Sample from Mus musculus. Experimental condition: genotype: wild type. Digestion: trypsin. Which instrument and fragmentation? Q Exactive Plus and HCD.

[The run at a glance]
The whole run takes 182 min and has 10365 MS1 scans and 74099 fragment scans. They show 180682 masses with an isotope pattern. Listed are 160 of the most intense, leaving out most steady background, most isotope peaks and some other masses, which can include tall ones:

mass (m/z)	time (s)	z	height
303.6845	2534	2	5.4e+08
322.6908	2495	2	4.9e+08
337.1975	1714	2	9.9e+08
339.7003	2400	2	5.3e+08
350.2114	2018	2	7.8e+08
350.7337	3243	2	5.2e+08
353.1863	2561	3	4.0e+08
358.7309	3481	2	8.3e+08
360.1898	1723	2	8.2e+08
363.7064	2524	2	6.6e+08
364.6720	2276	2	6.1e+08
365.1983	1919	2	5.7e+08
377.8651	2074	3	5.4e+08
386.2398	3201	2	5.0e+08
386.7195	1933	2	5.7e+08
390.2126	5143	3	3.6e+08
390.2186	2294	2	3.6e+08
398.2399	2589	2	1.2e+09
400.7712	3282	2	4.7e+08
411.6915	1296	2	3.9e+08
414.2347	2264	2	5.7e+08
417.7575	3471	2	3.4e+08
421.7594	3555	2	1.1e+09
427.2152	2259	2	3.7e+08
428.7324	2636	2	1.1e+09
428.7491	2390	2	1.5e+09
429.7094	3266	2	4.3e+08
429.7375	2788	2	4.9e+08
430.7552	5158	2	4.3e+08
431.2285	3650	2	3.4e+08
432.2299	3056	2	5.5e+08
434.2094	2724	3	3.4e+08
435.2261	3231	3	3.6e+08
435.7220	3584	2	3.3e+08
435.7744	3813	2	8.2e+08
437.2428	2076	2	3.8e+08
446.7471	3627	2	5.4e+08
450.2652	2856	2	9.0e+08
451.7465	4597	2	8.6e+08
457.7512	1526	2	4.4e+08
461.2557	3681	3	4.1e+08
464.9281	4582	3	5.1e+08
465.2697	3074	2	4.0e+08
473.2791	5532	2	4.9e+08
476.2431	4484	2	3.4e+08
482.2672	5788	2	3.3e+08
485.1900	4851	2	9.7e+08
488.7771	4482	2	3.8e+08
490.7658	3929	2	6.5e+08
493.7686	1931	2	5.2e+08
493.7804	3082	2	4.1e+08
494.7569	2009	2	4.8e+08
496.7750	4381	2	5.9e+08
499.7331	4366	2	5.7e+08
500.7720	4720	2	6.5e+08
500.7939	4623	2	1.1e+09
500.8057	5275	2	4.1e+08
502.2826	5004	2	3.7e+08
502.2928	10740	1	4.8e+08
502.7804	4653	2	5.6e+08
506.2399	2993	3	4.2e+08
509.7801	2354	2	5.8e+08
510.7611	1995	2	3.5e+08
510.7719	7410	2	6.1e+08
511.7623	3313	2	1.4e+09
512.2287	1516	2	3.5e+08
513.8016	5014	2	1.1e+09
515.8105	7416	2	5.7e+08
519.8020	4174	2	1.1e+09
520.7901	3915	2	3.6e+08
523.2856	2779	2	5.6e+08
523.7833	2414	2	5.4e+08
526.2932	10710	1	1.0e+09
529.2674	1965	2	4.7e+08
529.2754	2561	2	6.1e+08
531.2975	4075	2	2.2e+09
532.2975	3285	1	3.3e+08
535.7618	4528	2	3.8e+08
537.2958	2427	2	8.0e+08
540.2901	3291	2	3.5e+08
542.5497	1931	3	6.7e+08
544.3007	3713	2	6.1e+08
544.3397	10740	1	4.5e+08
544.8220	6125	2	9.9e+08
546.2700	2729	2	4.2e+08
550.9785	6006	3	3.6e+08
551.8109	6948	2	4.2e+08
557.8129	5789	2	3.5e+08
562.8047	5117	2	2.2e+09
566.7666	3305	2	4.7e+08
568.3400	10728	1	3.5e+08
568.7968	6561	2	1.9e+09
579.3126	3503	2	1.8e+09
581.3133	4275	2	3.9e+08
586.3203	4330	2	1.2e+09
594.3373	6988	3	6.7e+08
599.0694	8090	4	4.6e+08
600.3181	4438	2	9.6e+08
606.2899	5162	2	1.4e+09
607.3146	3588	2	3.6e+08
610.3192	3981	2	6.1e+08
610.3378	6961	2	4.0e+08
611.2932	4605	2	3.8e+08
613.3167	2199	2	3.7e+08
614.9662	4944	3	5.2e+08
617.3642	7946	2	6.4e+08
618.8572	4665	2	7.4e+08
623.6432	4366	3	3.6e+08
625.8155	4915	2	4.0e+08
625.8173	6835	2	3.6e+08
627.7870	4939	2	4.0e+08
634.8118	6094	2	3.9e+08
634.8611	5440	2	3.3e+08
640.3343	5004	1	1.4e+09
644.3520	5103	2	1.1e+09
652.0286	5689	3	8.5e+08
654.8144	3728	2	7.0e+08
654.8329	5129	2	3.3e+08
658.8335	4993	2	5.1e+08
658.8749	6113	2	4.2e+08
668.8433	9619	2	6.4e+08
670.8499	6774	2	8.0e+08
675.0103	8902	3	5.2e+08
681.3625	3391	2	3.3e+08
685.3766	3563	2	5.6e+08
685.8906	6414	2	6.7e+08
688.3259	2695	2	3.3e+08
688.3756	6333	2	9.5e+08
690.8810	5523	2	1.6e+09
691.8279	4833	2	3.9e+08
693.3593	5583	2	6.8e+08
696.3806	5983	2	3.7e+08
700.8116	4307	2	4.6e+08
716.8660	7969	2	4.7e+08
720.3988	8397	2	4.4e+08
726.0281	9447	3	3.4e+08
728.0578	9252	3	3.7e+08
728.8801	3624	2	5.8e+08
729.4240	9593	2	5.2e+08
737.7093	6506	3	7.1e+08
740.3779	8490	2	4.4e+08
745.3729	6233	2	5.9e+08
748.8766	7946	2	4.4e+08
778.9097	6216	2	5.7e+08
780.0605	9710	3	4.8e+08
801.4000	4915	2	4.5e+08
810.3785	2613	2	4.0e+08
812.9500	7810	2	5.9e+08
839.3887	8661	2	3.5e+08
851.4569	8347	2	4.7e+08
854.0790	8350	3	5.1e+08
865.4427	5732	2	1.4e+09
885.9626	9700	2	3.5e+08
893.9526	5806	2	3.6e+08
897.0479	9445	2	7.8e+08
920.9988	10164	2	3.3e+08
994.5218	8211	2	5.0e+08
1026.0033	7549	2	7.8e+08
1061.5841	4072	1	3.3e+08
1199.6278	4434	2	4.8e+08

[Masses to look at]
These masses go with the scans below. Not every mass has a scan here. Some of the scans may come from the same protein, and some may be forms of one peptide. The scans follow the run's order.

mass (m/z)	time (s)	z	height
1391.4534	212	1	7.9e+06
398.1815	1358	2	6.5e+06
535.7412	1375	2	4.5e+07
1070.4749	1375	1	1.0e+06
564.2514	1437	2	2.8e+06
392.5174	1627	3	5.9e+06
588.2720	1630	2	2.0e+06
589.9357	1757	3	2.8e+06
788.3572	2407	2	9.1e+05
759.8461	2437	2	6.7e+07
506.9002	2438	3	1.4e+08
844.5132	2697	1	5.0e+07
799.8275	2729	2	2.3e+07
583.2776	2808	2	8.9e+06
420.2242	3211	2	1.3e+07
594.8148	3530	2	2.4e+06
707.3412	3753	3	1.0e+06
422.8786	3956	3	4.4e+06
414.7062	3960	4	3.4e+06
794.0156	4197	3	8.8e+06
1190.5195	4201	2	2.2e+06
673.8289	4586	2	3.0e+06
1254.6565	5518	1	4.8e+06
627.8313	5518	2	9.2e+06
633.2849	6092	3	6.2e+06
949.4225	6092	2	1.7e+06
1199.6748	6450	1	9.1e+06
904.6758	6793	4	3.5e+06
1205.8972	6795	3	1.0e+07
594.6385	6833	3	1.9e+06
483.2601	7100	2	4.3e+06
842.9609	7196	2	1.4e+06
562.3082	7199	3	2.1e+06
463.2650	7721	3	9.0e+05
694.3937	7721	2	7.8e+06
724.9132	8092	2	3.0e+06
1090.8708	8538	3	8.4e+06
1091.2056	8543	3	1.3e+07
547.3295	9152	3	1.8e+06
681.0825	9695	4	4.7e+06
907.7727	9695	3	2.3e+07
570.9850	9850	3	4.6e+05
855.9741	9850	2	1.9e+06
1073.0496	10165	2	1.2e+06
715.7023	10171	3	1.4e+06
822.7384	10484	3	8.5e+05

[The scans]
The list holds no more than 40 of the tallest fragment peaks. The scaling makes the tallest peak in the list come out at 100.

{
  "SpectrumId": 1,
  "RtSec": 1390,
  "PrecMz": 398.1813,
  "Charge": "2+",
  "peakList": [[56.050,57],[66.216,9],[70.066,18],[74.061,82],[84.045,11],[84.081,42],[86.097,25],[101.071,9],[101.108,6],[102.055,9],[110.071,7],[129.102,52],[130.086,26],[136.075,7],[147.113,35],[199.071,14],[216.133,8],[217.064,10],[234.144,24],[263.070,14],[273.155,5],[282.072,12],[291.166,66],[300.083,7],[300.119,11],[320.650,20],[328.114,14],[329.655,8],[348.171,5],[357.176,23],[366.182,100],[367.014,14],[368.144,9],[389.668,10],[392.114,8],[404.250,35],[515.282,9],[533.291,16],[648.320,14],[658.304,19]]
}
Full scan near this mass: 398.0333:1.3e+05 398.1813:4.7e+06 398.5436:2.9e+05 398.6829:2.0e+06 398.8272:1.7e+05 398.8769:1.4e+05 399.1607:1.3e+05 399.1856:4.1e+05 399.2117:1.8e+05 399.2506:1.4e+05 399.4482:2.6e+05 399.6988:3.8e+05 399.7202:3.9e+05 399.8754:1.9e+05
Interpreted peaks: 147.113: y1; 234.144: y2; 291.166: y3; 404.250: y4; 533.291: y5; 648.320: y6; 263.070: b2; 392.114: b3; 129.102: y1-H2O; 130.086: y1-NH3; 216.133: y2-H2O; 273.155: y3-H2O; 515.282: y5-H2O; 199.071: b2-CH4SO; 328.114: b3-CH4SO; 366.182: parent-CH4SO++; 389.668: parent-NH3++; 84.045: imm. E-H2O; 84.081: imm. K-NH3; 86.097: imm. L/I; 101.108: imm. K; 102.055: imm. E
What it could be: {"M(+15.99)DELGSK": 0.99}

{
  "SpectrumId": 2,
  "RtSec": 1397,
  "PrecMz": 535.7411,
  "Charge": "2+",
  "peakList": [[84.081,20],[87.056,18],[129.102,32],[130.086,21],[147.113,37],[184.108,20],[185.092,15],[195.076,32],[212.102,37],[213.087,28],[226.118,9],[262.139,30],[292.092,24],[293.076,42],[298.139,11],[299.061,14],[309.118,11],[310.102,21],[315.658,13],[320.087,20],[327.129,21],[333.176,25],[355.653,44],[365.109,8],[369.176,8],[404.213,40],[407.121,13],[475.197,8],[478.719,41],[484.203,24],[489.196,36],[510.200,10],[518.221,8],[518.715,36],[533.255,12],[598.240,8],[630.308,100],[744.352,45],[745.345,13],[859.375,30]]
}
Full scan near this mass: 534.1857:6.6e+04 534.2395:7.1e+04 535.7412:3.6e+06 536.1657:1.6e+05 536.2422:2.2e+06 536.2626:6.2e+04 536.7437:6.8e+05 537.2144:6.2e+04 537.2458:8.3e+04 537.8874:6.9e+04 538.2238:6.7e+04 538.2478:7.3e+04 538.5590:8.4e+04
Interpreted peaks: 147.113: y1; 262.139: y2; 333.176: y3; 404.213: y4; 533.255: y5; 630.308: y6; 315.658: y6++; 744.352: y7; 859.375: y8; 478.719: y9++; 212.102: b2; 327.129: b3; 129.102: y1-H2O; 130.086: y1-NH3; 195.076: b2-NH3; 309.118: b3-H2O; 310.102: b3-NH3; 87.056: a1; 184.108: a2; 185.092: int. PD-CO; 213.087: int. PD; 298.139: int. PEA; 369.176: int. PEAA; 484.203: int. PEAAD; 84.081: imm. K-NH3
What it could be: {"NPDNPEAADK": 0.99}

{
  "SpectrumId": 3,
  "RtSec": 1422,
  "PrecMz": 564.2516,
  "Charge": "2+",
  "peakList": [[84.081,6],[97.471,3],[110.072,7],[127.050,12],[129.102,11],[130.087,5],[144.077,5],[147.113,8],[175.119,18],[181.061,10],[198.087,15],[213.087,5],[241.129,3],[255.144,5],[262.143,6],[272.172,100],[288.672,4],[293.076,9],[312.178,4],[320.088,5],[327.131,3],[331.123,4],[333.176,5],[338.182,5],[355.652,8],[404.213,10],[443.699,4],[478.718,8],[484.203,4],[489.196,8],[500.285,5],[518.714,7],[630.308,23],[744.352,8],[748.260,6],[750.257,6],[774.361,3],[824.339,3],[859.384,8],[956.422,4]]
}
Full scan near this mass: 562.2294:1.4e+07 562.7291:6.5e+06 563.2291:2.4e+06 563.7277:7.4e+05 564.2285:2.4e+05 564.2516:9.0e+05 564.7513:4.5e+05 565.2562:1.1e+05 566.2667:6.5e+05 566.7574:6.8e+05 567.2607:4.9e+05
Relative to scan 2, the neutral mass is about 57.02 Da heavier. Shared peaks include scan 2's y1, y2, y3, y4, y6, y7, y8 and y9++.
Interpreted peaks: 147.113: y1; 262.143: y2; 333.176: y3; 404.213: y4; 630.308: y6; 744.352: y7; 859.384: y8; 956.422: y9; 478.718: y9++; 129.102: y1-H2O; 130.087: y1-NH3; 144.077: a1; 241.129: a2; 327.131: int. PDN; 484.203: int. PEAAD; 84.081: imm. K-NH3
What it could be: {"(+57.02)-NPDNPEAADK": 0.90}

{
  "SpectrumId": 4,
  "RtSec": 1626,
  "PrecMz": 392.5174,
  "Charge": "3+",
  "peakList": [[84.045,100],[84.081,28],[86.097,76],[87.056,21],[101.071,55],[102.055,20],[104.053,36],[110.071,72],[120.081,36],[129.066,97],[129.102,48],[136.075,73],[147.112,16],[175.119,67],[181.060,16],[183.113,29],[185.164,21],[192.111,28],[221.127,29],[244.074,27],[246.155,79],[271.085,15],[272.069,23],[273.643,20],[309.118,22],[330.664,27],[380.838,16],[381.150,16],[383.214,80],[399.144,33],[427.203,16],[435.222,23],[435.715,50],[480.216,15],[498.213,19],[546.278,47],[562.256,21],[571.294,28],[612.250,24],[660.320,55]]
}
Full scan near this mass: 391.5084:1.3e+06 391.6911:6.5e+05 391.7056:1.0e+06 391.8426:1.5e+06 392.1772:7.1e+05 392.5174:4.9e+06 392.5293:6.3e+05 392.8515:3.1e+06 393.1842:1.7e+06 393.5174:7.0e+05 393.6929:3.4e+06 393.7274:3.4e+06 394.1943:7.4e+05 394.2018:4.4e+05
Interpreted peaks: 175.119: y1; 246.155: y2; 383.214: y3; 192.111: y3++; 546.278: y4; 273.643: y4++; 660.320: y5; 330.664: y5++; 435.715: y7-NH3++; 271.085: b2-H2O; 272.069: b2-NH3; 399.144: b3-H2O; 498.213: b4-H2O; 612.250: b5-H2O; 101.071: a1; 84.045: imm. Q-NH3; 87.056: imm. N; 110.071: imm. H; 136.075: imm. Y
What it could be: {"QC(+57.02)QVNYHAR": 0.99}

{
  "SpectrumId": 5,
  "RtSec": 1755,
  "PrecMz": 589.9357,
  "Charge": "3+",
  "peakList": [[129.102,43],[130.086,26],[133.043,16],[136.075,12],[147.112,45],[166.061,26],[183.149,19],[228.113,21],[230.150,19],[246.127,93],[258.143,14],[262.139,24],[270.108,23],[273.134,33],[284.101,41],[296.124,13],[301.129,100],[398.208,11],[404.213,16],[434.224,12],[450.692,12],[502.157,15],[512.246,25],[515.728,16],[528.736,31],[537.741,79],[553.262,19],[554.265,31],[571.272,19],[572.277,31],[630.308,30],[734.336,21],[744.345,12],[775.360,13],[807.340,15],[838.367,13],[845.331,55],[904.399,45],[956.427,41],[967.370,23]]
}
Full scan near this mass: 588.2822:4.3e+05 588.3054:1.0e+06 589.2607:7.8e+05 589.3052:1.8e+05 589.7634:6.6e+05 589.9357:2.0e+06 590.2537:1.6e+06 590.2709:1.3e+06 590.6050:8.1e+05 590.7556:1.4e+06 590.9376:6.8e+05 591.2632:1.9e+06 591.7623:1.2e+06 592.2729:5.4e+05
Relative to scan 3, this peptide measures about 640.30 Da heavier. The peaks in common include scan 3's y1, y2, y4, y6, y7 and y9.
Interpreted peaks: 147.112: y1; 262.139: y2; 404.213: y4; 630.308: y6; 744.345: y7; 956.427: y9; 734.336: y13++; 301.129: b2; 129.102: y1-H2O; 130.086: y1-NH3; 273.134: a2; 512.246: int. PDK(+57.02)N; 136.075: imm. Y
What it could be: {"YHPDK(+57.02)NPDNPEAADK": 0.60, "YHPD(+57.02)KNPDNPEAADK": 0.10}
The fragments leave the site open.

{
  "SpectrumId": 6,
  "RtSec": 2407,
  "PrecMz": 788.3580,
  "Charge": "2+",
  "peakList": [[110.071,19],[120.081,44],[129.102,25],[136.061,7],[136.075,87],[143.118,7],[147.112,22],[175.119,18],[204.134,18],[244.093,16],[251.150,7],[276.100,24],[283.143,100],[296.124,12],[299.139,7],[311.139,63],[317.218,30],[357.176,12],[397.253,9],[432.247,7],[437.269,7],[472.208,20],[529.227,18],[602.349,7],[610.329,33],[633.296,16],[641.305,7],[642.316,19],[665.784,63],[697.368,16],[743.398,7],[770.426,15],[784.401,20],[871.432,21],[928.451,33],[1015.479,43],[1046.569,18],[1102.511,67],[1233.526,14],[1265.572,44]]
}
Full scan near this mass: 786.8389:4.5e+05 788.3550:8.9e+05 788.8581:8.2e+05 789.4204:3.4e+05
Interpreted peaks: 147.112: y1; 610.329: y5; 697.368: y6; 784.401: y7; 871.432: y8; 928.451: y9; 1015.479: y10; 1102.511: y11; 1265.572: y12; 633.296: y12++; 311.139: b2; 129.102: y1-H2O; 283.143: a2; 110.071: imm. H; 120.081: imm. F; 136.075: imm. Y
What it could be: {"FYYSSGSSSPTH(+57.02)AK": 0.70}

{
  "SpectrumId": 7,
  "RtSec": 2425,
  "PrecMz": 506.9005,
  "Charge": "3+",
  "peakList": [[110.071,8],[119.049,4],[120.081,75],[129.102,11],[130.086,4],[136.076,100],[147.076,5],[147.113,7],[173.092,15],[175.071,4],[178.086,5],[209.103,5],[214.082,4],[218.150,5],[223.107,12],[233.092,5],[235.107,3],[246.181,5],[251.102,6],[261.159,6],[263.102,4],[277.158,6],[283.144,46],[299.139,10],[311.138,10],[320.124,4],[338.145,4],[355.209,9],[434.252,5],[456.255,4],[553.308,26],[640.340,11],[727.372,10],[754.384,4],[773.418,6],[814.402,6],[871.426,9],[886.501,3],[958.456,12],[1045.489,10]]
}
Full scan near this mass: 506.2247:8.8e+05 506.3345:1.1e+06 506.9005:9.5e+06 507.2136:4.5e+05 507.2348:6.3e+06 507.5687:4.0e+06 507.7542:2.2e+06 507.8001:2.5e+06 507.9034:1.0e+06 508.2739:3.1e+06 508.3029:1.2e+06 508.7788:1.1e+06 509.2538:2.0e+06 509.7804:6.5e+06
Interpreted peaks: 147.113: y1; 218.150: y2; 355.209: y3; 456.255: y4; 553.308: y5; 277.158: y5++; 640.340: y6; 727.372: y7; 814.402: y8; 871.426: y9; 958.456: y10; 1045.489: y11; 311.138: b2; 129.102: y1-H2O; 130.086: y1-NH3; 283.144: a2; 147.076: int. SS-CO; 175.071: int. SS; 209.103: int. HA; 223.107: int. YS-CO; 233.092: int. YS-H2O; 251.102: int. YS; 110.071: imm. H; 120.081: imm. F; 136.076: imm. Y
What it could be: {"FYYSSGSSSPTHAK": 0.99}

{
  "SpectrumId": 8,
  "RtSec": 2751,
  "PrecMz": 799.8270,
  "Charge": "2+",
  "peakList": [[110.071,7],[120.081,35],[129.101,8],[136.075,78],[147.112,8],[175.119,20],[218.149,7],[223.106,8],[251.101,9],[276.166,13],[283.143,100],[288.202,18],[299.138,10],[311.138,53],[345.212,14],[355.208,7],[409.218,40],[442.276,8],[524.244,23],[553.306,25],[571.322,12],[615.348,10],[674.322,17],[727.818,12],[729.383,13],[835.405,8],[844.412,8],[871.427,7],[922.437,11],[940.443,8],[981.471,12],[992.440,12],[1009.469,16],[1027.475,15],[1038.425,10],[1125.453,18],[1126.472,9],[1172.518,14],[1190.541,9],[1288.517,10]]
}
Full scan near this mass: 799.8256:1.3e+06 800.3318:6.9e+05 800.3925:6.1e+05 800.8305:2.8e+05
Compared with scan 7, the neutral mass is about 79.96 Da heavier. Shared peaks include that scan's b2, y1, y2, y3, y5 and y9. Moved by the same mass: that scan's y10 to 1038.425, y11 to 1125.453.
Interpreted peaks: 147.112: y1; 218.149: y2; 355.208: y3; 553.306: y5; 871.427: y9; 1038.425: y10; 1125.453: y11; 1288.517: y12; 311.138: b2; 129.101: y1-H2O; 940.443: y10-H3PO4; 1027.475: y11-H3PO4; 1190.541: y12-H3PO4; 283.143: a2; 223.106: int. YS-CO; 251.101: int. YS; 110.071: imm. H; 120.081: imm. F; 136.075: imm. Y
What it could be: {"FYYSS(+79.97)GSSSPTHAK": 0.65, "FYYSSGSSS(+79.97)PTHAK": 0.20, "FYYSSGS(+79.97)SSPTHAK": 0.05, "FYYSSGSS(+79.97)SPTHAK": 0.05}
The fragments leave the site open.

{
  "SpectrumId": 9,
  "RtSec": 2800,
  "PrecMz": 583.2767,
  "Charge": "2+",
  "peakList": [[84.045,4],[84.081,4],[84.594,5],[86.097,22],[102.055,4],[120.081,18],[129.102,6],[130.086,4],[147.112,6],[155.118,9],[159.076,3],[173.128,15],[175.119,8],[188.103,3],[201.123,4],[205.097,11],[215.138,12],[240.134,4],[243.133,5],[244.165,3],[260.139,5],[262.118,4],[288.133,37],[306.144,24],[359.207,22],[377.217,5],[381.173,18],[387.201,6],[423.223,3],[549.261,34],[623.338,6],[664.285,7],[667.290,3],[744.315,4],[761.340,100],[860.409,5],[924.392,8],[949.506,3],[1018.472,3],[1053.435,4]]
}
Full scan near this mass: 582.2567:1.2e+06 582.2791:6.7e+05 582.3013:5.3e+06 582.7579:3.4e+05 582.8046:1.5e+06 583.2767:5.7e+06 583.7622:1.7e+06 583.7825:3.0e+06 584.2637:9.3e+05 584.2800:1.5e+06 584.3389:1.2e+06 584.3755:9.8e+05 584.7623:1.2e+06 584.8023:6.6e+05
Interpreted peaks: 175.119: y1; 549.261: y5; 664.285: y6; 381.173: y7++; 860.409: y8; 1018.472: y10; 205.097: b2; 306.144: b3; 761.340: b8; 288.133: b3-H2O; 387.201: b4-H2O; 744.315: b8-NH3; 159.076: int. GT; 173.128: int. TV-CO; 201.123: int. TV; 84.045: imm. E-H2O; 102.055: imm. E; 120.081: imm. F
What it could be: {"FGTVPN(+0.98)GSTER": 0.98}

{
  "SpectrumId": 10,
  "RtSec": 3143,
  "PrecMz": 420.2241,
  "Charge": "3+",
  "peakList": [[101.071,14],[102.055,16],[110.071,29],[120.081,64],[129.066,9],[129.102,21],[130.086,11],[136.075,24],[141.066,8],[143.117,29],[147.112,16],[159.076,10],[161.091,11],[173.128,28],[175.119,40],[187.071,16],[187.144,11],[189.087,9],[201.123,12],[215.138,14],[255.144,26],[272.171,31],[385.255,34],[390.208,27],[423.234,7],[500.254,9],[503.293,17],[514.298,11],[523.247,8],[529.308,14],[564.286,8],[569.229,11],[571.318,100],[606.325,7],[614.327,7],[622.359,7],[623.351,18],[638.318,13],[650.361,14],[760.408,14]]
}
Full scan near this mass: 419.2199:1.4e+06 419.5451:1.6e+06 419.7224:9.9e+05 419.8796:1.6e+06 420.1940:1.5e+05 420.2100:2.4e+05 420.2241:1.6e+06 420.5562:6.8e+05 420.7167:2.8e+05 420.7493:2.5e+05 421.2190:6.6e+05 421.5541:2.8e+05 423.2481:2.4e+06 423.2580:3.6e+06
Interpreted peaks: 175.119: y1; 423.234: y3; 623.351: y5; 760.408: y6; 606.325: y5-NH3; 500.254: y8-NH3++; 564.286: y9-H2O++; 215.138: a2; 101.071: imm. Q; 102.055: imm. E; 110.071: imm. H; 120.081: imm. F
What it could be: {"LEQQHSLFTR": 0.90}

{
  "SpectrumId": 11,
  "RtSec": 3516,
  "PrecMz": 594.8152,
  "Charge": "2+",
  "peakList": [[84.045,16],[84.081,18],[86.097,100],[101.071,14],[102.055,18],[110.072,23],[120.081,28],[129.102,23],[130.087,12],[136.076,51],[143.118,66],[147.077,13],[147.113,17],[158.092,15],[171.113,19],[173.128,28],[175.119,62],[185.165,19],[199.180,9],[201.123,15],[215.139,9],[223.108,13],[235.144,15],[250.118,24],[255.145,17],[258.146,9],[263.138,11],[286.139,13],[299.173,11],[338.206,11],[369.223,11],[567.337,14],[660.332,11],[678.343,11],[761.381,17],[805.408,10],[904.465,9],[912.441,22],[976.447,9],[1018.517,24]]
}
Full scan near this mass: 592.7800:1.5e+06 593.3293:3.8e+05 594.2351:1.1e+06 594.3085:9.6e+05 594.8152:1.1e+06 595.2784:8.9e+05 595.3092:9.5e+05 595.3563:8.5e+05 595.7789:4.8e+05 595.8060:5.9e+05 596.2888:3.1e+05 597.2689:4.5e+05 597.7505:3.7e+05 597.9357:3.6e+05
Interpreted peaks: 175.119: y1; 660.332: y5; 761.381: y6; 1018.517: y9; 171.113: b2; 158.092: y1-NH3; 143.118: a2; 258.146: int. GSL; 84.045: imm. E-H2O; 86.097: imm. L/I; 102.055: imm. E
What it could be: {"AVGSLTINEER": 0.70}

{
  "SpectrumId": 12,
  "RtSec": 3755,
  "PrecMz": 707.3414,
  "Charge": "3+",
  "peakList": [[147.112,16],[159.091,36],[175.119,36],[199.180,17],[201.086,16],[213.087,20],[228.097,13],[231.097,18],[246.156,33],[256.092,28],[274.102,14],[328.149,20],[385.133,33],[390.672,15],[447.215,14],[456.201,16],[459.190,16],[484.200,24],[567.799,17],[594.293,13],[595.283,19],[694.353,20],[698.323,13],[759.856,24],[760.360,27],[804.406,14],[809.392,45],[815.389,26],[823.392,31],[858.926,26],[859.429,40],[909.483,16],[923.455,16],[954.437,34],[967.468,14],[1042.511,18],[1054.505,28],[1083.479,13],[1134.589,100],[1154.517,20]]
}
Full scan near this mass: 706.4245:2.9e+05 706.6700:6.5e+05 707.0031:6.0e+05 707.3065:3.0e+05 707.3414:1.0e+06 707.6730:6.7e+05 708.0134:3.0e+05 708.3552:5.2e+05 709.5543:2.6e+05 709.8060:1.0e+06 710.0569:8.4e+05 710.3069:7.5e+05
Interpreted peaks: 175.119: y1; 909.483: y9; 1134.589: y11; 567.799: y11++; 759.856: y14++; 809.392: y15++; 858.926: y16++; 923.455: y17++; 274.102: b3; 256.092: b3-H2O; 385.133: b4-H2O; 484.200: b5-H2O; 760.360: y14++ M+1; 859.429: y16++ M+1
What it could be: {"N(+0.98)GTEVVSC(+57.02)HPQGSTAGVVYR isolated at M+1": 0.70, "NGTEVVSC(+57.02)HPQGSTAGVVYR isolated at M+2": 0.20}
The extra dalton could be deamidation or an isotope peak.

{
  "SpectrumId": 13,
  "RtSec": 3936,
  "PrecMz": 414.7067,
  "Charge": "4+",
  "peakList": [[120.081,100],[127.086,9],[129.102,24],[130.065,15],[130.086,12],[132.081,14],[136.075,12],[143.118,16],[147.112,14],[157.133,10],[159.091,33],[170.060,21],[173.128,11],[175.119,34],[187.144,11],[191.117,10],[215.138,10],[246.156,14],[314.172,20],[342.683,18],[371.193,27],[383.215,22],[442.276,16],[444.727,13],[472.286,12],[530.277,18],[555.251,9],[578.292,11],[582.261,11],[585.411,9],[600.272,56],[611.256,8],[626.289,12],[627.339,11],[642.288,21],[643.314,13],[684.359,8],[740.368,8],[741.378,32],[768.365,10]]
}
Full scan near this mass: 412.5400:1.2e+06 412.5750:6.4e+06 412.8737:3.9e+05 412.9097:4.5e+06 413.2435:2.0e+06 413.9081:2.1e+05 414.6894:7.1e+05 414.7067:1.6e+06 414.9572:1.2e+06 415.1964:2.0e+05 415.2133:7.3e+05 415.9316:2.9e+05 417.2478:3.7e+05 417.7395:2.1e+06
Interpreted peaks: 175.119: y1; 246.156: y2; 383.215: y3; 530.277: y4; 627.339: y5; 314.172: y5++; 684.359: y6; 342.683: y6++; 741.378: y7; 371.193: y7++; 444.727: y8++; 600.272: b6; 768.365: b8; 582.261: b6-H2O; 555.251: b12-NH3++; 740.368: a8; 120.081: imm. F
What it could be: {"GGVRDDPAFGGPFHAR": 0.99}

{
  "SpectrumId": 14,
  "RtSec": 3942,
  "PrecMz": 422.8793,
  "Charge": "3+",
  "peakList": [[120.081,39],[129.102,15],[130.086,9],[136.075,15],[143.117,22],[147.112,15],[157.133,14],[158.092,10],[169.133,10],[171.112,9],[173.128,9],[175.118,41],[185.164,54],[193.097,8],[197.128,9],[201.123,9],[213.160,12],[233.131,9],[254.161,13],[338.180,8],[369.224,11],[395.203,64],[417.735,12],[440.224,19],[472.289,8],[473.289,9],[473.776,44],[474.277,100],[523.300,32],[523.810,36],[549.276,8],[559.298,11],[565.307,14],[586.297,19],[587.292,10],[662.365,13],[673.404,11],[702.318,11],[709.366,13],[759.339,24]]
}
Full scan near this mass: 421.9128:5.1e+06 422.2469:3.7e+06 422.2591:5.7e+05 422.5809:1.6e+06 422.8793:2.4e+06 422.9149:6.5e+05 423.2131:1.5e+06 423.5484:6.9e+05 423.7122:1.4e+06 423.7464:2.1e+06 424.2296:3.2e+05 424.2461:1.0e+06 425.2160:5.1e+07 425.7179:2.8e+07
Interpreted peaks: 175.118: y1; 338.180: y2; 395.203: y3; 565.307: y5; 254.161: b2; 440.224: b4; 587.292: b5; 702.318: b6; 759.339: b7; 158.092: y1-NH3; 559.298: a5; 120.081: imm. F; 136.075: imm. Y
What it could be: {"RPEGFDGLGYR": 0.99}

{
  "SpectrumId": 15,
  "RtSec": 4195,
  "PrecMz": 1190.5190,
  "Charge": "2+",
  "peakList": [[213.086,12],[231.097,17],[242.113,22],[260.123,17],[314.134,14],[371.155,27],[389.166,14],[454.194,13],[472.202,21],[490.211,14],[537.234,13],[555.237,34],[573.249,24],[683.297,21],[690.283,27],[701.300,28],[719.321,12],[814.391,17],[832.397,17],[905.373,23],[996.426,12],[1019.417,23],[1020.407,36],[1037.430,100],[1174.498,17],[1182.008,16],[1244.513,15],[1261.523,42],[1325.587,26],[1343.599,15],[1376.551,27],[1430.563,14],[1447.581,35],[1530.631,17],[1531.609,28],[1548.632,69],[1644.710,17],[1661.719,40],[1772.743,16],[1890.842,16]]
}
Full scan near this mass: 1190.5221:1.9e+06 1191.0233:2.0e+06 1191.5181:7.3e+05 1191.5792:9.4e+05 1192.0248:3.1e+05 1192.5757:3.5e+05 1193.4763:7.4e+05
Interpreted peaks: 690.283: y6; 1037.430: y9; 1174.498: y10; 1261.523: y11; 1376.551: y12; 1447.581: y13; 1548.632: y14; 1661.719: y15; 1890.842: y17; 996.426: y18++; 260.123: b3; 389.166: b4; 490.211: b5; 719.321: b7; 832.397: b8; 1343.599: b13; 1019.417: y9-H2O; 1020.407: y9-NH3; 1244.513: y11-NH3; 1430.563: y13-NH3; 1530.631: y14-H2O; 1531.609: y14-NH3; 1644.710: y15-NH3; 1772.743: y16-NH3; 242.113: b3-H2O; 371.155: b4-H2O; 472.202: b5-H2O; 573.249: b6-H2O; 701.300: b7-H2O; 814.391: b8-H2O; 1325.587: b13-H2O; 1182.008: parent-NH3++; 213.086: int. TE-H2O; 231.097: int. TE
What it could be: {"SATETTQLTADSHPSYHTDGFN": 0.99}

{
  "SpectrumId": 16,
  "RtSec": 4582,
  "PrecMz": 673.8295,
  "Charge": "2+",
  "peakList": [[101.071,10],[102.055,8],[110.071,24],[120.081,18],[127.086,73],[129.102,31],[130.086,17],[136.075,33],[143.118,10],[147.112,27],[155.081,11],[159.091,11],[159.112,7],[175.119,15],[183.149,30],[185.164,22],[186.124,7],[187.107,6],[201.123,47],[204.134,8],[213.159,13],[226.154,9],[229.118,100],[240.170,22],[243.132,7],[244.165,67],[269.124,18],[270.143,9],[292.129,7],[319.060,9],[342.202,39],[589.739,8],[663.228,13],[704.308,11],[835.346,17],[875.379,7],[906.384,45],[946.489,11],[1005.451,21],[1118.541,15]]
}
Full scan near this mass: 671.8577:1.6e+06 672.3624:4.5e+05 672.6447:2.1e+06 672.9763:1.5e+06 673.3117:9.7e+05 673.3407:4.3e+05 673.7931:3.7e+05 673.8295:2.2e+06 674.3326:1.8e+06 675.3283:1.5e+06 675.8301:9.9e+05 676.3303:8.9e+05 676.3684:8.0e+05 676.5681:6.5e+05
Interpreted peaks: 147.112: y1; 244.165: y2; 704.308: y6; 835.346: y7; 906.384: y8; 1005.451: y9; 1118.541: y10; 229.118: b2; 342.202: b3; 129.102: y1-H2O; 130.086: y1-NH3; 226.154: y2-H2O; 201.123: a2; 185.164: int. LV-CO; 213.159: int. LV; 243.132: int. EL; 102.055: imm. E
What it could be: {"VELVAMN(+0.98)ETDPK": 0.95}

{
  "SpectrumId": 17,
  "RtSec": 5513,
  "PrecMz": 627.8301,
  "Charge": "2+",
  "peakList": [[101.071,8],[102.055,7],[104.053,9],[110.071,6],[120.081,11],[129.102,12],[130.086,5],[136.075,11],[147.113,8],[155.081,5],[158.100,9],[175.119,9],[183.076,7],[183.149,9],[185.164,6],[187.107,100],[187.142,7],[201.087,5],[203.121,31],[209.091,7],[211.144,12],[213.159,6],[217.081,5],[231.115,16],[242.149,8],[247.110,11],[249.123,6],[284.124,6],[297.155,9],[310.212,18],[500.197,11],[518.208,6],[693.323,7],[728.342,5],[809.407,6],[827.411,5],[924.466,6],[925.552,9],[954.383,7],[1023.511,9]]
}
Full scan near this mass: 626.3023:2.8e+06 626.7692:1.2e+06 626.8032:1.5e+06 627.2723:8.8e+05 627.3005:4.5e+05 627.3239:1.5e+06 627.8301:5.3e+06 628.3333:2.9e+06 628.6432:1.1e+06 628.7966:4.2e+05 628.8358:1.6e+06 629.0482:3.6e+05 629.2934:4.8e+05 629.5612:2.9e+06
Interpreted peaks: 187.107: y2; 201.087: b2; 518.208: b5; 728.342: b7; 827.411: b8; 297.155: y3-H2O; 183.076: b2-H2O; 284.124: b3-H2O; 500.197: b5-H2O; 809.407: b8-H2O; 102.055: a1; 310.212: int. PIV; 101.071: imm. Q
What it could be: {"EATDTPIVIQPA": 0.90}

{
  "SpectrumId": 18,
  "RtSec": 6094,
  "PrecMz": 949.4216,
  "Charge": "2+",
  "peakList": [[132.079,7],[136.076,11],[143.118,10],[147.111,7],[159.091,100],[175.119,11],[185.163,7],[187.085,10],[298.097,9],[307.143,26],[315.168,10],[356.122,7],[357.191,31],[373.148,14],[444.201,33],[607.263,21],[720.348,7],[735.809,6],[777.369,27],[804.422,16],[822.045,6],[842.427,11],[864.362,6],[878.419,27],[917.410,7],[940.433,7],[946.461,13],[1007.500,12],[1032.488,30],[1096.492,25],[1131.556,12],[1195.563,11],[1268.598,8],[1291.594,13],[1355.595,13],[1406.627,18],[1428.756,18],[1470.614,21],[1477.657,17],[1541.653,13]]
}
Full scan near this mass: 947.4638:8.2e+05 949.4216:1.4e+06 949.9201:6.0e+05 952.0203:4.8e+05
Interpreted peaks: 147.111: y1; 307.143: y2; 444.201: y3; 607.263: y4; 720.348: y5; 777.369: y6; 878.419: y7; 1096.492: y9; 1195.563: y10; 1355.595: y11; 1470.614: y12; 735.809: y12++; 1541.653: y13; 864.362: y14++; 357.191: b3; 1291.594: b12; 1032.488: y9-CH4SO; 1131.556: y10-CH4SO; 1477.657: y13-CH4SO; 143.118: a2; 298.097: int. HC(+57.02); 373.148: int. WAD; 136.076: imm. Y; 159.091: imm. W
What it could be: {"GLWADC(+57.02)VM(+15.99)ATGLYHC(+57.02)K": 0.99}

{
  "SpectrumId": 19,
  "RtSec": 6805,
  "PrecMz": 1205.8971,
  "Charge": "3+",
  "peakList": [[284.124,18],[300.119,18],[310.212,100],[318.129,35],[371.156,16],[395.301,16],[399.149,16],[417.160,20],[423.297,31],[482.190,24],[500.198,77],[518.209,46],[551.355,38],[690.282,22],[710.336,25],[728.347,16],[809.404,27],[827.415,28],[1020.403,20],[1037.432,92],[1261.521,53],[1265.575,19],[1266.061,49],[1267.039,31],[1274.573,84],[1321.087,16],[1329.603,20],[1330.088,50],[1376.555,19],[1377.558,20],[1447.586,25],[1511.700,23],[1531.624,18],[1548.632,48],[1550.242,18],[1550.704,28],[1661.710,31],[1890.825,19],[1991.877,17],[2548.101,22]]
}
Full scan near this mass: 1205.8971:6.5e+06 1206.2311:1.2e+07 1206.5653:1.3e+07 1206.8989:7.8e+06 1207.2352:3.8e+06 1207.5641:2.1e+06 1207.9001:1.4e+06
Relative to scan 15, the neutral mass is about 1235.65 Da heavier. The peaks in common include scan 15's y6, y9, y11, y12, y13, y14, y15 and y17.
Interpreted peaks: 690.282: y6; 1037.432: y9; 1261.521: y11; 1376.555: y12; 1447.586: y13; 1548.632: y14; 1661.710: y15; 1890.825: y17; 1991.877: y18; 2548.101: y24; 1274.573: y24++; 417.160: b4; 518.209: b5; 728.347: b7; 827.415: b8; 1020.403: y9-NH3; 1531.624: y14-NH3; 1265.575: y24-H2O++; 1266.061: y24-NH3++; 1329.603: y25-H2O++; 1330.088: y25-NH3++; 284.124: b3-H2O; 399.149: b4-H2O; 500.198: b5-H2O; 710.336: b7-H2O; 809.404: b8-H2O; 300.119: int. TDT-H2O; 310.212: int. PIV; 318.129: int. TDT; 423.297: int. PIVI; 551.355: int. PIVIQ; 1377.558: y12 M+1
What it could be: {"EATDTPIVIQPASATETTQLTADSHPSYHTDGFN": 0.90}

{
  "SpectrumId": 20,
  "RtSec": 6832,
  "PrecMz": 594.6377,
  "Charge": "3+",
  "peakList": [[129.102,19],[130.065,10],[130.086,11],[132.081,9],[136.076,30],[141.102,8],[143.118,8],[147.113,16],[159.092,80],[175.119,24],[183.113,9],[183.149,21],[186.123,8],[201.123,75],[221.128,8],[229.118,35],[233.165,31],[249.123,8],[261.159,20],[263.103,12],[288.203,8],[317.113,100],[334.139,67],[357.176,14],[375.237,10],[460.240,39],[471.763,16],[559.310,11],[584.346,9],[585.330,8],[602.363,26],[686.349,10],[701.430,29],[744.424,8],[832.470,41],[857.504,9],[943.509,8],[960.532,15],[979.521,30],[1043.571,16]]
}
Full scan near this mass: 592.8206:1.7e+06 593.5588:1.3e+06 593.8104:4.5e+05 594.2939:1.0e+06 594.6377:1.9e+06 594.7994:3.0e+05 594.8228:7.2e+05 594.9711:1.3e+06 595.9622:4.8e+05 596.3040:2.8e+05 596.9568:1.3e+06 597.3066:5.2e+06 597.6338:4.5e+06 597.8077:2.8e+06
Interpreted peaks: 147.113: y1; 460.240: y4; 559.310: y5; 744.424: y6; 857.504: y7; 1043.571: y9; 229.118: b2; 129.102: y1-H2O; 130.086: y1-NH3; 201.123: a2; 334.139: int. FGE
What it could be: {"VEFDTFGELK(+57.02)VPTDK": 0.90}

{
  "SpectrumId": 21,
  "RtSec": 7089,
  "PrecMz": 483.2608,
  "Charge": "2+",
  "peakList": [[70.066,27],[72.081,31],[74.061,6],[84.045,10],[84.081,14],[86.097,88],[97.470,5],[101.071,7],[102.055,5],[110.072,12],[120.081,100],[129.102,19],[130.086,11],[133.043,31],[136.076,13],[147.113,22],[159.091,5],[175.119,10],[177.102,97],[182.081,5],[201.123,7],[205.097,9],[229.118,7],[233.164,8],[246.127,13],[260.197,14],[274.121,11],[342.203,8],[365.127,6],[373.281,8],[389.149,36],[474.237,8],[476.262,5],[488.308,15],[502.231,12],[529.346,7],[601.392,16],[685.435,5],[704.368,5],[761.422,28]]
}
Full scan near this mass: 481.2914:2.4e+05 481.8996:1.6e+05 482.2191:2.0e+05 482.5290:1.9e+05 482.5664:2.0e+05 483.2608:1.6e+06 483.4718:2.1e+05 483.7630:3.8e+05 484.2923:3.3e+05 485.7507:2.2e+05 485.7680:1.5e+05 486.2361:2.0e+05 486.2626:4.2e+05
Interpreted peaks: 147.113: y1; 260.197: y2; 373.281: y3; 488.308: y4; 601.392: y5; 761.422: y6; 205.097: b2; 365.127: b3; 129.102: y1-H2O; 130.086: y1-NH3; 177.102: a2; 201.123: int. ID-CO; 229.118: int. ID; 246.127: int. C(+57.02)I-CO; 274.121: int. C(+57.02)I; 342.203: int. IDI; 389.149: int. C(+57.02)ID; 502.231: int. C(+57.02)IDI; 84.081: imm. K-NH3; 86.097: imm. L/I; 120.081: imm. F; 133.043: imm. C(cam)
What it could be: {"GFC(+57.02)IDILK": 0.99}

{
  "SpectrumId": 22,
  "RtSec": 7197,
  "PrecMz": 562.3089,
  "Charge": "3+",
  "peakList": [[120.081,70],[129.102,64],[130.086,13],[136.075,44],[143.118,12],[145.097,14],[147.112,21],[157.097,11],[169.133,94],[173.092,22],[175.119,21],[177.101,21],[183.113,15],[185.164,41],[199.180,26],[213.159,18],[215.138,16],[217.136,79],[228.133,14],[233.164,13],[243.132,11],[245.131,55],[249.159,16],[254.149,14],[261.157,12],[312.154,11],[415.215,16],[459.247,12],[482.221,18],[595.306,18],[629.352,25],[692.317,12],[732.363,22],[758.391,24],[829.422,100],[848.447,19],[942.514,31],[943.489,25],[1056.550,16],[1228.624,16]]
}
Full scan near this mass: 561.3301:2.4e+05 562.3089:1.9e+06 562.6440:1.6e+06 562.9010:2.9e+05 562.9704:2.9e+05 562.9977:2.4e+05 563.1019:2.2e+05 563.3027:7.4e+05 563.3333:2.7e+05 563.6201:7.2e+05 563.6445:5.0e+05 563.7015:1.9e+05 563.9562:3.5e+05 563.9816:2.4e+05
Interpreted peaks: 147.112: y1; 482.221: y4; 595.306: y5; 732.363: y6; 829.422: y7; 415.215: y7++; 1056.550: y9; 1228.624: y11; 245.131: b2; 129.102: y1-H2O; 130.086: y1-NH3; 217.136: a2; 136.075: imm. Y
What it could be: {"LMLVTALNPHIGYDK": 0.99}

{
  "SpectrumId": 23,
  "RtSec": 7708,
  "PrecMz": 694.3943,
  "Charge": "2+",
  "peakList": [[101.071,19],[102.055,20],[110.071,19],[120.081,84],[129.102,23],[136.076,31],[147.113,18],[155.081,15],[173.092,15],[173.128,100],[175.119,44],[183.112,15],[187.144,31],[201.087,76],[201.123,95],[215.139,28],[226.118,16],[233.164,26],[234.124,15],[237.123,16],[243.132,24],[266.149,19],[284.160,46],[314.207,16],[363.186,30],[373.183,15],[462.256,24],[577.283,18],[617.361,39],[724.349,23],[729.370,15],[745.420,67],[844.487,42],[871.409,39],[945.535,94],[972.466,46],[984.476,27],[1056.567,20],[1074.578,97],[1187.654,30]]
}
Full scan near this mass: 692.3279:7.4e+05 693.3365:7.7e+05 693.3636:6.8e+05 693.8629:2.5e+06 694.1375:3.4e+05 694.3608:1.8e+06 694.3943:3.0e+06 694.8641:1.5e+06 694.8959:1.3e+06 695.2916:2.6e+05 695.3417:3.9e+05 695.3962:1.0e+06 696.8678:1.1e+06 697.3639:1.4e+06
Interpreted peaks: 175.119: y1; 617.361: y5; 745.420: y6; 844.487: y7; 945.535: y8; 1074.578: y9; 1187.654: y10; 201.123: b2; 314.207: b3; 1056.567: y9-H2O; 183.112: b2-H2O; 173.128: a2; 215.139: int. IE-CO; 243.132: int. IE; 101.071: imm. Q; 102.055: imm. E
What it could be: {"SLIETVQSEIIR": 0.99}

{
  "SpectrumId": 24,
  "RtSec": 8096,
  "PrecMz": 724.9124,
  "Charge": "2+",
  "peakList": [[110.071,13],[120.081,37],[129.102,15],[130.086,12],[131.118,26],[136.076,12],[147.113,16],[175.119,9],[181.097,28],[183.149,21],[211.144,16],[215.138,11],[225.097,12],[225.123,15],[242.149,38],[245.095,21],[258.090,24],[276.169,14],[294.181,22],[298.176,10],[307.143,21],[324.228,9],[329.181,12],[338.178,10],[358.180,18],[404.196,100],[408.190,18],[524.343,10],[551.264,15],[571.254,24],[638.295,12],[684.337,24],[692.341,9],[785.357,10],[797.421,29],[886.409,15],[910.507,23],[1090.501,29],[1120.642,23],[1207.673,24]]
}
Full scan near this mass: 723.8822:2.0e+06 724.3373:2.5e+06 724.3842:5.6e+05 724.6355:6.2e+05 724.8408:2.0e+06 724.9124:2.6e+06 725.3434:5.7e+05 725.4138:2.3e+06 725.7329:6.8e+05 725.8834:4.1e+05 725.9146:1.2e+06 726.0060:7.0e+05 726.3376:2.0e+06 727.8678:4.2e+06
Interpreted peaks: 147.113: y1; 408.190: y3; 571.254: y4; 684.337: y5; 797.421: y6; 910.507: y7; 1120.642: y9; 1207.673: y10; 242.149: b2; 329.181: b3; 129.102: y1-H2O; 130.086: y1-NH3; 225.123: b2-NH3; 298.176: int. SPI; 324.228: int. PII; 136.076: imm. Y
What it could be: {"LQSPIILLYC(+57.02)TK": 0.99}
Likely also present: M(+15.99)PLGFTFSFPC(+57.02)K, 2+, precursor 724.34. Ions: 245.095: b2; 307.143: y2; 358.180: b3; 404.196: y3; 551.264: y4; 638.295: y5; 886.409: y7; 1090.501: y9

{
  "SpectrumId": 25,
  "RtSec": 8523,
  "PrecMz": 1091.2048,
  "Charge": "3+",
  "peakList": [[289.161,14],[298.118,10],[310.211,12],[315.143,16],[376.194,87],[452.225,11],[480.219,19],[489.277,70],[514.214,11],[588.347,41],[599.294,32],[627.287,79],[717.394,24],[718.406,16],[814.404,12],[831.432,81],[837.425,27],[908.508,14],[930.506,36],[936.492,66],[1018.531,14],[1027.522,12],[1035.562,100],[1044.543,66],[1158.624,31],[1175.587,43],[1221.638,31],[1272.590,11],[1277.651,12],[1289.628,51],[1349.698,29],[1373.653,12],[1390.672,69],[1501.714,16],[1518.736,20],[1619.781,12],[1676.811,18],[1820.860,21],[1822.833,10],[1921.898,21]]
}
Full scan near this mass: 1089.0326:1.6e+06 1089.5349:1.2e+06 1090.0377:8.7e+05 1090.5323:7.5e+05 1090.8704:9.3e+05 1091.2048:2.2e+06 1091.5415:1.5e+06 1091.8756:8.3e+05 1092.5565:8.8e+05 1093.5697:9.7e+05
Interpreted peaks: 289.161: y2; 376.194: y3; 489.277: y4; 588.347: y5; 717.394: y6; 831.432: y7; 930.506: y8; 1044.543: y9; 1175.587: y10; 1289.628: y11; 1390.672: y12; 1518.736: y13; 1619.781: y14; 1676.811: y15; 1820.860: y17; 1921.898: y18; 480.219: b4; 627.287: b5; 837.425: b7; 936.492: b8; 1035.562: b9; 1221.638: b10; 1349.698: b11; 814.404: y7-NH3; 1027.522: y9-NH3; 1272.590: y11-NH3; 1373.653: y12-NH3; 1501.714: y13-NH3; 1018.531: b9-NH3; 452.225: a4; 599.294: a5; 310.211: int. PLV; 315.143: int. WQ
What it could be: {"LNDHFPLVVWQTGSGTQTNMNVNEVISNR isolated at M+1": 0.90}

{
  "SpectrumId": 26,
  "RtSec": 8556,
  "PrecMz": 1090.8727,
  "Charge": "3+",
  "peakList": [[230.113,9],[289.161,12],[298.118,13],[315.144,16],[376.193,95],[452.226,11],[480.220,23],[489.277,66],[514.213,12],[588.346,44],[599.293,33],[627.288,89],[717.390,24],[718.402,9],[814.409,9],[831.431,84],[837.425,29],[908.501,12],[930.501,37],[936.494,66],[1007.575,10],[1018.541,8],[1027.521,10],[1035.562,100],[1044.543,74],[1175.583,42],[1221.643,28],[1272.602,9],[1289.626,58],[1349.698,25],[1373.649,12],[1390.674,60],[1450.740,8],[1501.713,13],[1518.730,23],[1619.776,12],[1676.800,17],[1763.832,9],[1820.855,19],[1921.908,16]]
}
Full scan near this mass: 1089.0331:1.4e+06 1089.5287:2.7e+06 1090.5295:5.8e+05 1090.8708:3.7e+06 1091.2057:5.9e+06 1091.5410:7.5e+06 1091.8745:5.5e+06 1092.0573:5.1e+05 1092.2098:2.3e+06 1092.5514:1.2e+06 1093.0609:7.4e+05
Interpreted peaks: 289.161: y2; 376.193: y3; 489.277: y4; 588.346: y5; 717.390: y6; 831.431: y7; 930.501: y8; 1044.543: y9; 1175.583: y10; 1289.626: y11; 1390.674: y12; 1518.730: y13; 1619.776: y14; 1676.800: y15; 1763.832: y16; 1820.855: y17; 1921.908: y18; 480.220: b4; 627.288: b5; 837.425: b7; 936.494: b8; 1035.562: b9; 1221.643: b10; 1349.698: b11; 1450.740: b12; 814.409: y7-NH3; 1027.521: y9-NH3; 1272.602: y11-NH3; 1373.649: y12-NH3; 1501.713: y13-NH3; 1018.541: b9-NH3; 452.226: a4; 599.293: a5; 908.501: a8; 230.113: int. QT; 315.144: int. WQ
What it could be: {"LNDHFPLVVWQTGSGTQTNMNVNEVISNR": 0.99}

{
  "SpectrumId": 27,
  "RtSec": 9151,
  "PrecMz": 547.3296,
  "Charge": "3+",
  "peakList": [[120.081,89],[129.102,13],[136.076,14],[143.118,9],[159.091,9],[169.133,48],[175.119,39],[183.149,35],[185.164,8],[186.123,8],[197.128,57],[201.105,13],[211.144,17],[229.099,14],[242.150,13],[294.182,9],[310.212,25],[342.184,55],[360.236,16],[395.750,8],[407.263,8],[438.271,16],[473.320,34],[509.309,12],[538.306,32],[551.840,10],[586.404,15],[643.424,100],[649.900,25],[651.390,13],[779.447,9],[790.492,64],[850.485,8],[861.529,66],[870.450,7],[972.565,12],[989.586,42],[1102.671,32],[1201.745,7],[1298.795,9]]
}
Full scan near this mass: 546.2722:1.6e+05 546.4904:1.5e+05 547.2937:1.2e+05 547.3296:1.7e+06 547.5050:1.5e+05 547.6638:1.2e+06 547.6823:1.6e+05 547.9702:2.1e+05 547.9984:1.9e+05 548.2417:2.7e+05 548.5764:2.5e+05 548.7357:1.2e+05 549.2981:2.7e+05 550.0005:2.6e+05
Interpreted peaks: 175.119: y1; 360.236: y2; 473.320: y3; 586.404: y4; 643.424: y5; 790.492: y6; 395.750: y6++; 861.529: y7; 989.586: y8; 1102.671: y9; 551.840: y9++; 1201.745: y10; 1298.795: y11; 649.900: y11++; 229.099: b2; 342.184: b3; 538.306: b5; 651.390: b6; 779.447: b7; 850.485: b8; 972.565: y8-NH3; 201.105: a2; 169.133: int. PV-CO; 183.149: int. PI-CO; 197.128: int. PV; 211.144: int. PI; 242.150: int. IQ; 310.212: int. IPV; 407.263: int. PIPV; 438.271: int. PVIQ; 509.309: int. PVIQA; 120.081: imm. F
What it could be: {"MPIPVIQAFGILK(+57.02)R": 0.90}

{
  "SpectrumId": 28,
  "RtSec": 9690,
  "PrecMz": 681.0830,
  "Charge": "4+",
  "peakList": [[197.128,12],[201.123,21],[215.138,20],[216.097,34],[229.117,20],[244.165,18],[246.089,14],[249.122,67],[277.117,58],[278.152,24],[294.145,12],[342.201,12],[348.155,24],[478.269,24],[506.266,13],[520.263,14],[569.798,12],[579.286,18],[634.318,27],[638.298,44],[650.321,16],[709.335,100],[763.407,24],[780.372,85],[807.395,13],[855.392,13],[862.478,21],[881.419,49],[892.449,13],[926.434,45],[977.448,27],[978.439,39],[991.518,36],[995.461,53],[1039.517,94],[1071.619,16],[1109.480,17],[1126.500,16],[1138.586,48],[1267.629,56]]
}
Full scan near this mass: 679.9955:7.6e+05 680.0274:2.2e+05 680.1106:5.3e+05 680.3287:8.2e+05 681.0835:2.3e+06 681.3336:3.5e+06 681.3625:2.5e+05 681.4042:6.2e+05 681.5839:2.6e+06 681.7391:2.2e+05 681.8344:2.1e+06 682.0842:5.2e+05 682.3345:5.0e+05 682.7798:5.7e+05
Interpreted peaks: 278.152: y2; 478.269: y4; 638.298: y5; 709.335: y6; 780.372: y7; 881.419: y8; 995.461: y9; 1126.500: y10; 277.117: b2; 348.155: b3; 855.392: b8; 926.434: b9; 1039.517: b10; 520.263: b10++; 1138.586: b11; 569.798: b11++; 1267.629: b12; 634.318: b12++; 977.448: y9-H2O; 978.439: y9-NH3; 1109.480: y10-NH3; 249.122: a2; 201.123: int. LS; 216.097: int. NT; 229.117: int. VE; 246.089: int. MN; 342.201: int. LVE
What it could be: {"FEALAAHDALVELSGAMNTAAC(+57.02)SLMK": 0.99}

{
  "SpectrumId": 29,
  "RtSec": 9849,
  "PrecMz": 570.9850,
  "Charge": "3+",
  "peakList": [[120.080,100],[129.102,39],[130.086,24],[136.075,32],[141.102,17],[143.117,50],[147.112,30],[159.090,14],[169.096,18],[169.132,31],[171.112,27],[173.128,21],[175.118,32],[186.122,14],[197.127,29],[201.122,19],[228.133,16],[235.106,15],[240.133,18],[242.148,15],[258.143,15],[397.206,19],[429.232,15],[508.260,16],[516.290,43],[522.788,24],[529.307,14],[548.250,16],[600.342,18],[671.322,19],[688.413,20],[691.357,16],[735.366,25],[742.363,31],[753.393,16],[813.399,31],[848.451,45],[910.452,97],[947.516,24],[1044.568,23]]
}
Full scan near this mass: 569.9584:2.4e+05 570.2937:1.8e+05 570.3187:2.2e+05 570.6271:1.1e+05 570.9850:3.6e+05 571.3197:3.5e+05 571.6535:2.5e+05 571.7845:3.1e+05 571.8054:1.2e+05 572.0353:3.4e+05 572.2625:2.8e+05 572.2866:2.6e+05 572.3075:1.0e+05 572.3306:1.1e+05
Interpreted peaks: 175.118: y1; 508.260: y3; 671.322: y4; 742.363: y5; 813.399: y6; 910.452: y7; 171.112: b2; 228.133: b3; 143.117: a2; 141.102: int. PA-CO; 169.096: int. PA; 235.106: int. AY; 240.133: int. PAA; 242.148: int. GLA; 120.080: imm. F; 136.075: imm. Y; 159.090: imm. W
What it could be: {"AVGLAYILPAAYFWR": 0.99}

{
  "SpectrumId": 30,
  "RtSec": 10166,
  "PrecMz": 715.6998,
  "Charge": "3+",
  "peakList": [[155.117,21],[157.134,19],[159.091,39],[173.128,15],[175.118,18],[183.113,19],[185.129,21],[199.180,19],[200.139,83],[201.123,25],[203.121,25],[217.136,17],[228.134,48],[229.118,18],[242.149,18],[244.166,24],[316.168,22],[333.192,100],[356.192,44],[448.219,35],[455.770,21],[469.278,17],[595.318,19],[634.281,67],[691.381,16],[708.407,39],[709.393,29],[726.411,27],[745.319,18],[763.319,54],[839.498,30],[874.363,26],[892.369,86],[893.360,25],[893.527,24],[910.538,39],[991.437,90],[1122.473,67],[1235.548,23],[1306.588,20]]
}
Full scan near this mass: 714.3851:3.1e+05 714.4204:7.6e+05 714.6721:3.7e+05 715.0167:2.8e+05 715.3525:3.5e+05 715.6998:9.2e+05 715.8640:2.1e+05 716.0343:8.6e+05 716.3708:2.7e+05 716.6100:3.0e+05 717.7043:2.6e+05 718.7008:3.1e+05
Interpreted peaks: 333.192: y2; 448.219: y3; 634.281: y5; 763.319: y6; 892.369: y7; 991.437: y8; 1122.473: y9; 1235.548: y10; 1306.588: y11; 228.134: b2; 356.192: b3; 469.278: b4; 726.411: b7; 839.498: b8; 910.538: b9; 316.168: y2-NH3; 745.319: y6-H2O; 874.363: y7-H2O; 595.318: b6-H2O; 708.407: b7-H2O; 709.393: b7-NH3; 200.139: a2; 157.134: int. IA-CO; 173.128: int. SL-CO; 183.113: int. SL-H2O; 185.129: int. IA; 201.123: int. SL; 229.118: int. VE; 242.149: int. IQ; 159.091: imm. W
What it could be: {"NIQLGSLIALMVEEGEDWK": 0.99}

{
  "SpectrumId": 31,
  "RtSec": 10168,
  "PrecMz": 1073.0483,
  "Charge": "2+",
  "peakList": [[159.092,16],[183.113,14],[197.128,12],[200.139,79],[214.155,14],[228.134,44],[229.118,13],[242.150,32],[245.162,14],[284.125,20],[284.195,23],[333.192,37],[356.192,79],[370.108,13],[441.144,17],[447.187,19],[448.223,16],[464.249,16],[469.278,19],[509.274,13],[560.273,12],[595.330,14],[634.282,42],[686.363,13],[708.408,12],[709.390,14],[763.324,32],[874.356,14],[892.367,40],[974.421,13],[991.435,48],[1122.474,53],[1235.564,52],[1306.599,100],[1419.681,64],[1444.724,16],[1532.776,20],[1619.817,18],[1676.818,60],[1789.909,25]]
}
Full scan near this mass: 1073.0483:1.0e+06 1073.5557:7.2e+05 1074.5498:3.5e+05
The same neutral mass as scan 30, in a different charge state and at about the same time. The peaks in common include scan 30's y3, y5, y6, y7, y8, y9, y10 and y11.
Interpreted peaks: 333.192: y2; 448.223: y3; 634.282: y5; 763.324: y6; 892.367: y7; 991.435: y8; 1122.474: y9; 1235.564: y10; 1306.599: y11; 1419.681: y12; 1532.776: y13; 1676.818: y15; 1789.909: y16; 228.134: b2; 356.192: b3; 469.278: b4; 874.356: y7-H2O; 509.274: b5-NH3; 708.408: b7-H2O; 709.390: b7-NH3; 200.139: a2; 214.155: int. IQ-CO; 229.118: int. VE; 242.150: int. IQ; 159.092: imm. W
What it could be: {"NIQLGSLIALMVEEGEDWK": 0.99}

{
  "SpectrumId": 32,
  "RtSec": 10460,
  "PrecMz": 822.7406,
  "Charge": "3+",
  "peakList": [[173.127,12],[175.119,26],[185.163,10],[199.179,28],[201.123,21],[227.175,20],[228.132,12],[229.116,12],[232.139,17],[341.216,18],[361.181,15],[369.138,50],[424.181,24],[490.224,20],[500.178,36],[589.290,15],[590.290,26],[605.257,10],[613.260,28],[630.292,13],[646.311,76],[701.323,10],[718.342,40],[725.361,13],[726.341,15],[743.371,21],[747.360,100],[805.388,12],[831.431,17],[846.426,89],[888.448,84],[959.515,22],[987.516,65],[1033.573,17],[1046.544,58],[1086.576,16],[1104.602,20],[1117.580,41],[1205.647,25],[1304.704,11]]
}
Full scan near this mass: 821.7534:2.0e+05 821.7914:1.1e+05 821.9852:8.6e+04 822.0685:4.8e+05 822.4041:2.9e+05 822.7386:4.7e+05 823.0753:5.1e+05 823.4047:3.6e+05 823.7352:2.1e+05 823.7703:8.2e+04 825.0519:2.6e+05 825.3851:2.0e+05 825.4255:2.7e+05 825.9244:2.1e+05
Interpreted peaks: 175.119: y1; 590.290: y5; 718.342: y6; 831.431: y7; 888.448: y8; 987.516: y9; 1086.576: y10; 227.175: b2; 701.323: y6-NH3; 199.179: a2
What it could be: {"LLGDASVSFTDNC(+57.02)VVGIQANTER": 0.90}

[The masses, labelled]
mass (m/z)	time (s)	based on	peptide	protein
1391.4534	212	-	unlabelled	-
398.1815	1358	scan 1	M(+15.99)DELGSK	Cldn11
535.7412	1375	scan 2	NPDNPEAADK	Dnajc5
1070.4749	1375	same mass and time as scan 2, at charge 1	NPDNPEAADK	Dnajc5
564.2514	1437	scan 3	(+57.02)-NPDNPEAADK	Dnajc5
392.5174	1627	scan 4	QC(+57.02)QVNYHAR	Slc25a46
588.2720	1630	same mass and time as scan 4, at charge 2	QC(+57.02)QVNYHAR	Slc25a46
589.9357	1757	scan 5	YHPDK(+57.02)NPDNPEAADK (uncertain)	Dnajc5, if the peptide is right
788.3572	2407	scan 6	FYYSSGSSSPTH(+57.02)AK (uncertain)	Cldn11, if the peptide is right
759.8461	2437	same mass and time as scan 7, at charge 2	FYYSSGSSSPTHAK	Cldn11
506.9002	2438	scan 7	FYYSSGSSSPTHAK	Cldn11
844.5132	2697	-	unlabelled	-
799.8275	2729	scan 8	FYYSS(+79.97)GSSSPTHAK (site uncertain)	Cldn11
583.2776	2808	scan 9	FGTVPN(+0.98)GSTER	Grin2b (or a close relative)
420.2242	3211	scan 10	LEQQHSLFTR	Smpd3
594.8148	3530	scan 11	AVGSLTINEER (uncertain)	Grin2b (or a close relative), if the peptide is right
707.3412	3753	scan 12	N(+0.98)GTEVVSC(+57.02)HPQGSTAGVVYR isolated at M+1 (uncertain)	Plxnc1
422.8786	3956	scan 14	RPEGFDGLGYR	Slc25a46
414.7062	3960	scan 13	GGVRDDPAFGGPFHAR	Slc25a46
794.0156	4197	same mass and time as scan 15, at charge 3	SATETTQLTADSHPSYHTDGFN	Dnajc5
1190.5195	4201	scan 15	SATETTQLTADSHPSYHTDGFN	Dnajc5
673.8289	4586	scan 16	VELVAMN(+0.98)ETDPK	Grin2b
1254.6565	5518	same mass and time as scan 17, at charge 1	EATDTPIVIQPA	Dnajc5
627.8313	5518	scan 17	EATDTPIVIQPA	Dnajc5
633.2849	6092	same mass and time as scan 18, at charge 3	GLWADC(+57.02)VM(+15.99)ATGLYHC(+57.02)K	Cldn11
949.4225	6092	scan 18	GLWADC(+57.02)VM(+15.99)ATGLYHC(+57.02)K	Cldn11
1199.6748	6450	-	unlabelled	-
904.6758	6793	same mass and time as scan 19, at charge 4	EATDTPIVIQPASATETTQLTADSHPSYHTDGFN	Dnajc5
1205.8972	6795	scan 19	EATDTPIVIQPASATETTQLTADSHPSYHTDGFN	Dnajc5
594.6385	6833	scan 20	VEFDTFGELK(+57.02)VPTDK	Fh
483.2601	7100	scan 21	GFC(+57.02)IDILK	Grin2b (or a close relative)
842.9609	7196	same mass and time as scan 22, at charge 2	LMLVTALNPHIGYDK	Fh
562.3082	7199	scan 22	LMLVTALNPHIGYDK	Fh
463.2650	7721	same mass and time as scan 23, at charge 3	SLIETVQSEIIR	Slc25a46
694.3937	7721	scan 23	SLIETVQSEIIR	Slc25a46
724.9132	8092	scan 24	LQSPIILLYC(+57.02)TK	Grin2b
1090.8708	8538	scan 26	LNDHFPLVVWQTGSGTQTNMNVNEVISNR	Fh
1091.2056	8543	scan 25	LNDHFPLVVWQTGSGTQTNMNVNEVISNR isolated at M+1	Fh
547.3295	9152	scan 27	MPIPVIQAFGILK(+57.02)R	Fh
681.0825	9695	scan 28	FEALAAHDALVELSGAMNTAAC(+57.02)SLMK	Fh
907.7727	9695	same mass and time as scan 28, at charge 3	FEALAAHDALVELSGAMNTAAC(+57.02)SLMK	Fh
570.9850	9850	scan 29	AVGLAYILPAAYFWR	Cox15
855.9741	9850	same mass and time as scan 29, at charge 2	AVGLAYILPAAYFWR	Cox15
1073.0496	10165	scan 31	NIQLGSLIALMVEEGEDWK	Pdhx
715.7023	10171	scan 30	NIQLGSLIALMVEEGEDWK	Pdhx
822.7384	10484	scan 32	LLGDASVSFTDNC(+57.02)VVGIQANTER	Fh

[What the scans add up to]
- Scans 1, 7, 8 and 18: 3 peptides of Claudin-11 (Cldn11, Q60771). These scans cover residues 44-66 and 190-203 of its 207 residues. Scan 6 may belong here too.
- Scans 2, 3, 15, 17 and 19: 4 peptides of DnaJ homolog subfamily C member 5 (Dnajc5, P60904). These scans cover residues 47-56 and 165-198 of its 198 residues. Scan 5 may belong here too.
- Scans 4, 13, 14 and 23: 4 peptides of Mitochondrial outer membrane protein SLC25A46 (Slc25a46, Q9CQS4). These scans cover residues 5-31, 126-134 and 220-231 of its 418 residues.
- Scans 9, 16, 21 and 24: 4 peptides of Glutamate receptor ionotropic, NMDA 2B (Grin2b, Q01097). These scans cover residues 68-79, 223-234, 459-466 and 683-693 of its 1482 residues. 2 of the peptides could also come from a close relative. Scan 11 may belong here too.
- Scans 20, 22, 25, 26, 27, 28 and 32: 6 peptides of Fumarate hydratase, mitochondrial (Fh, P97807). These scans cover residues 49-63, 85-98, 129-157, 309-334, 419-441 and 450-464 of its 507 residues.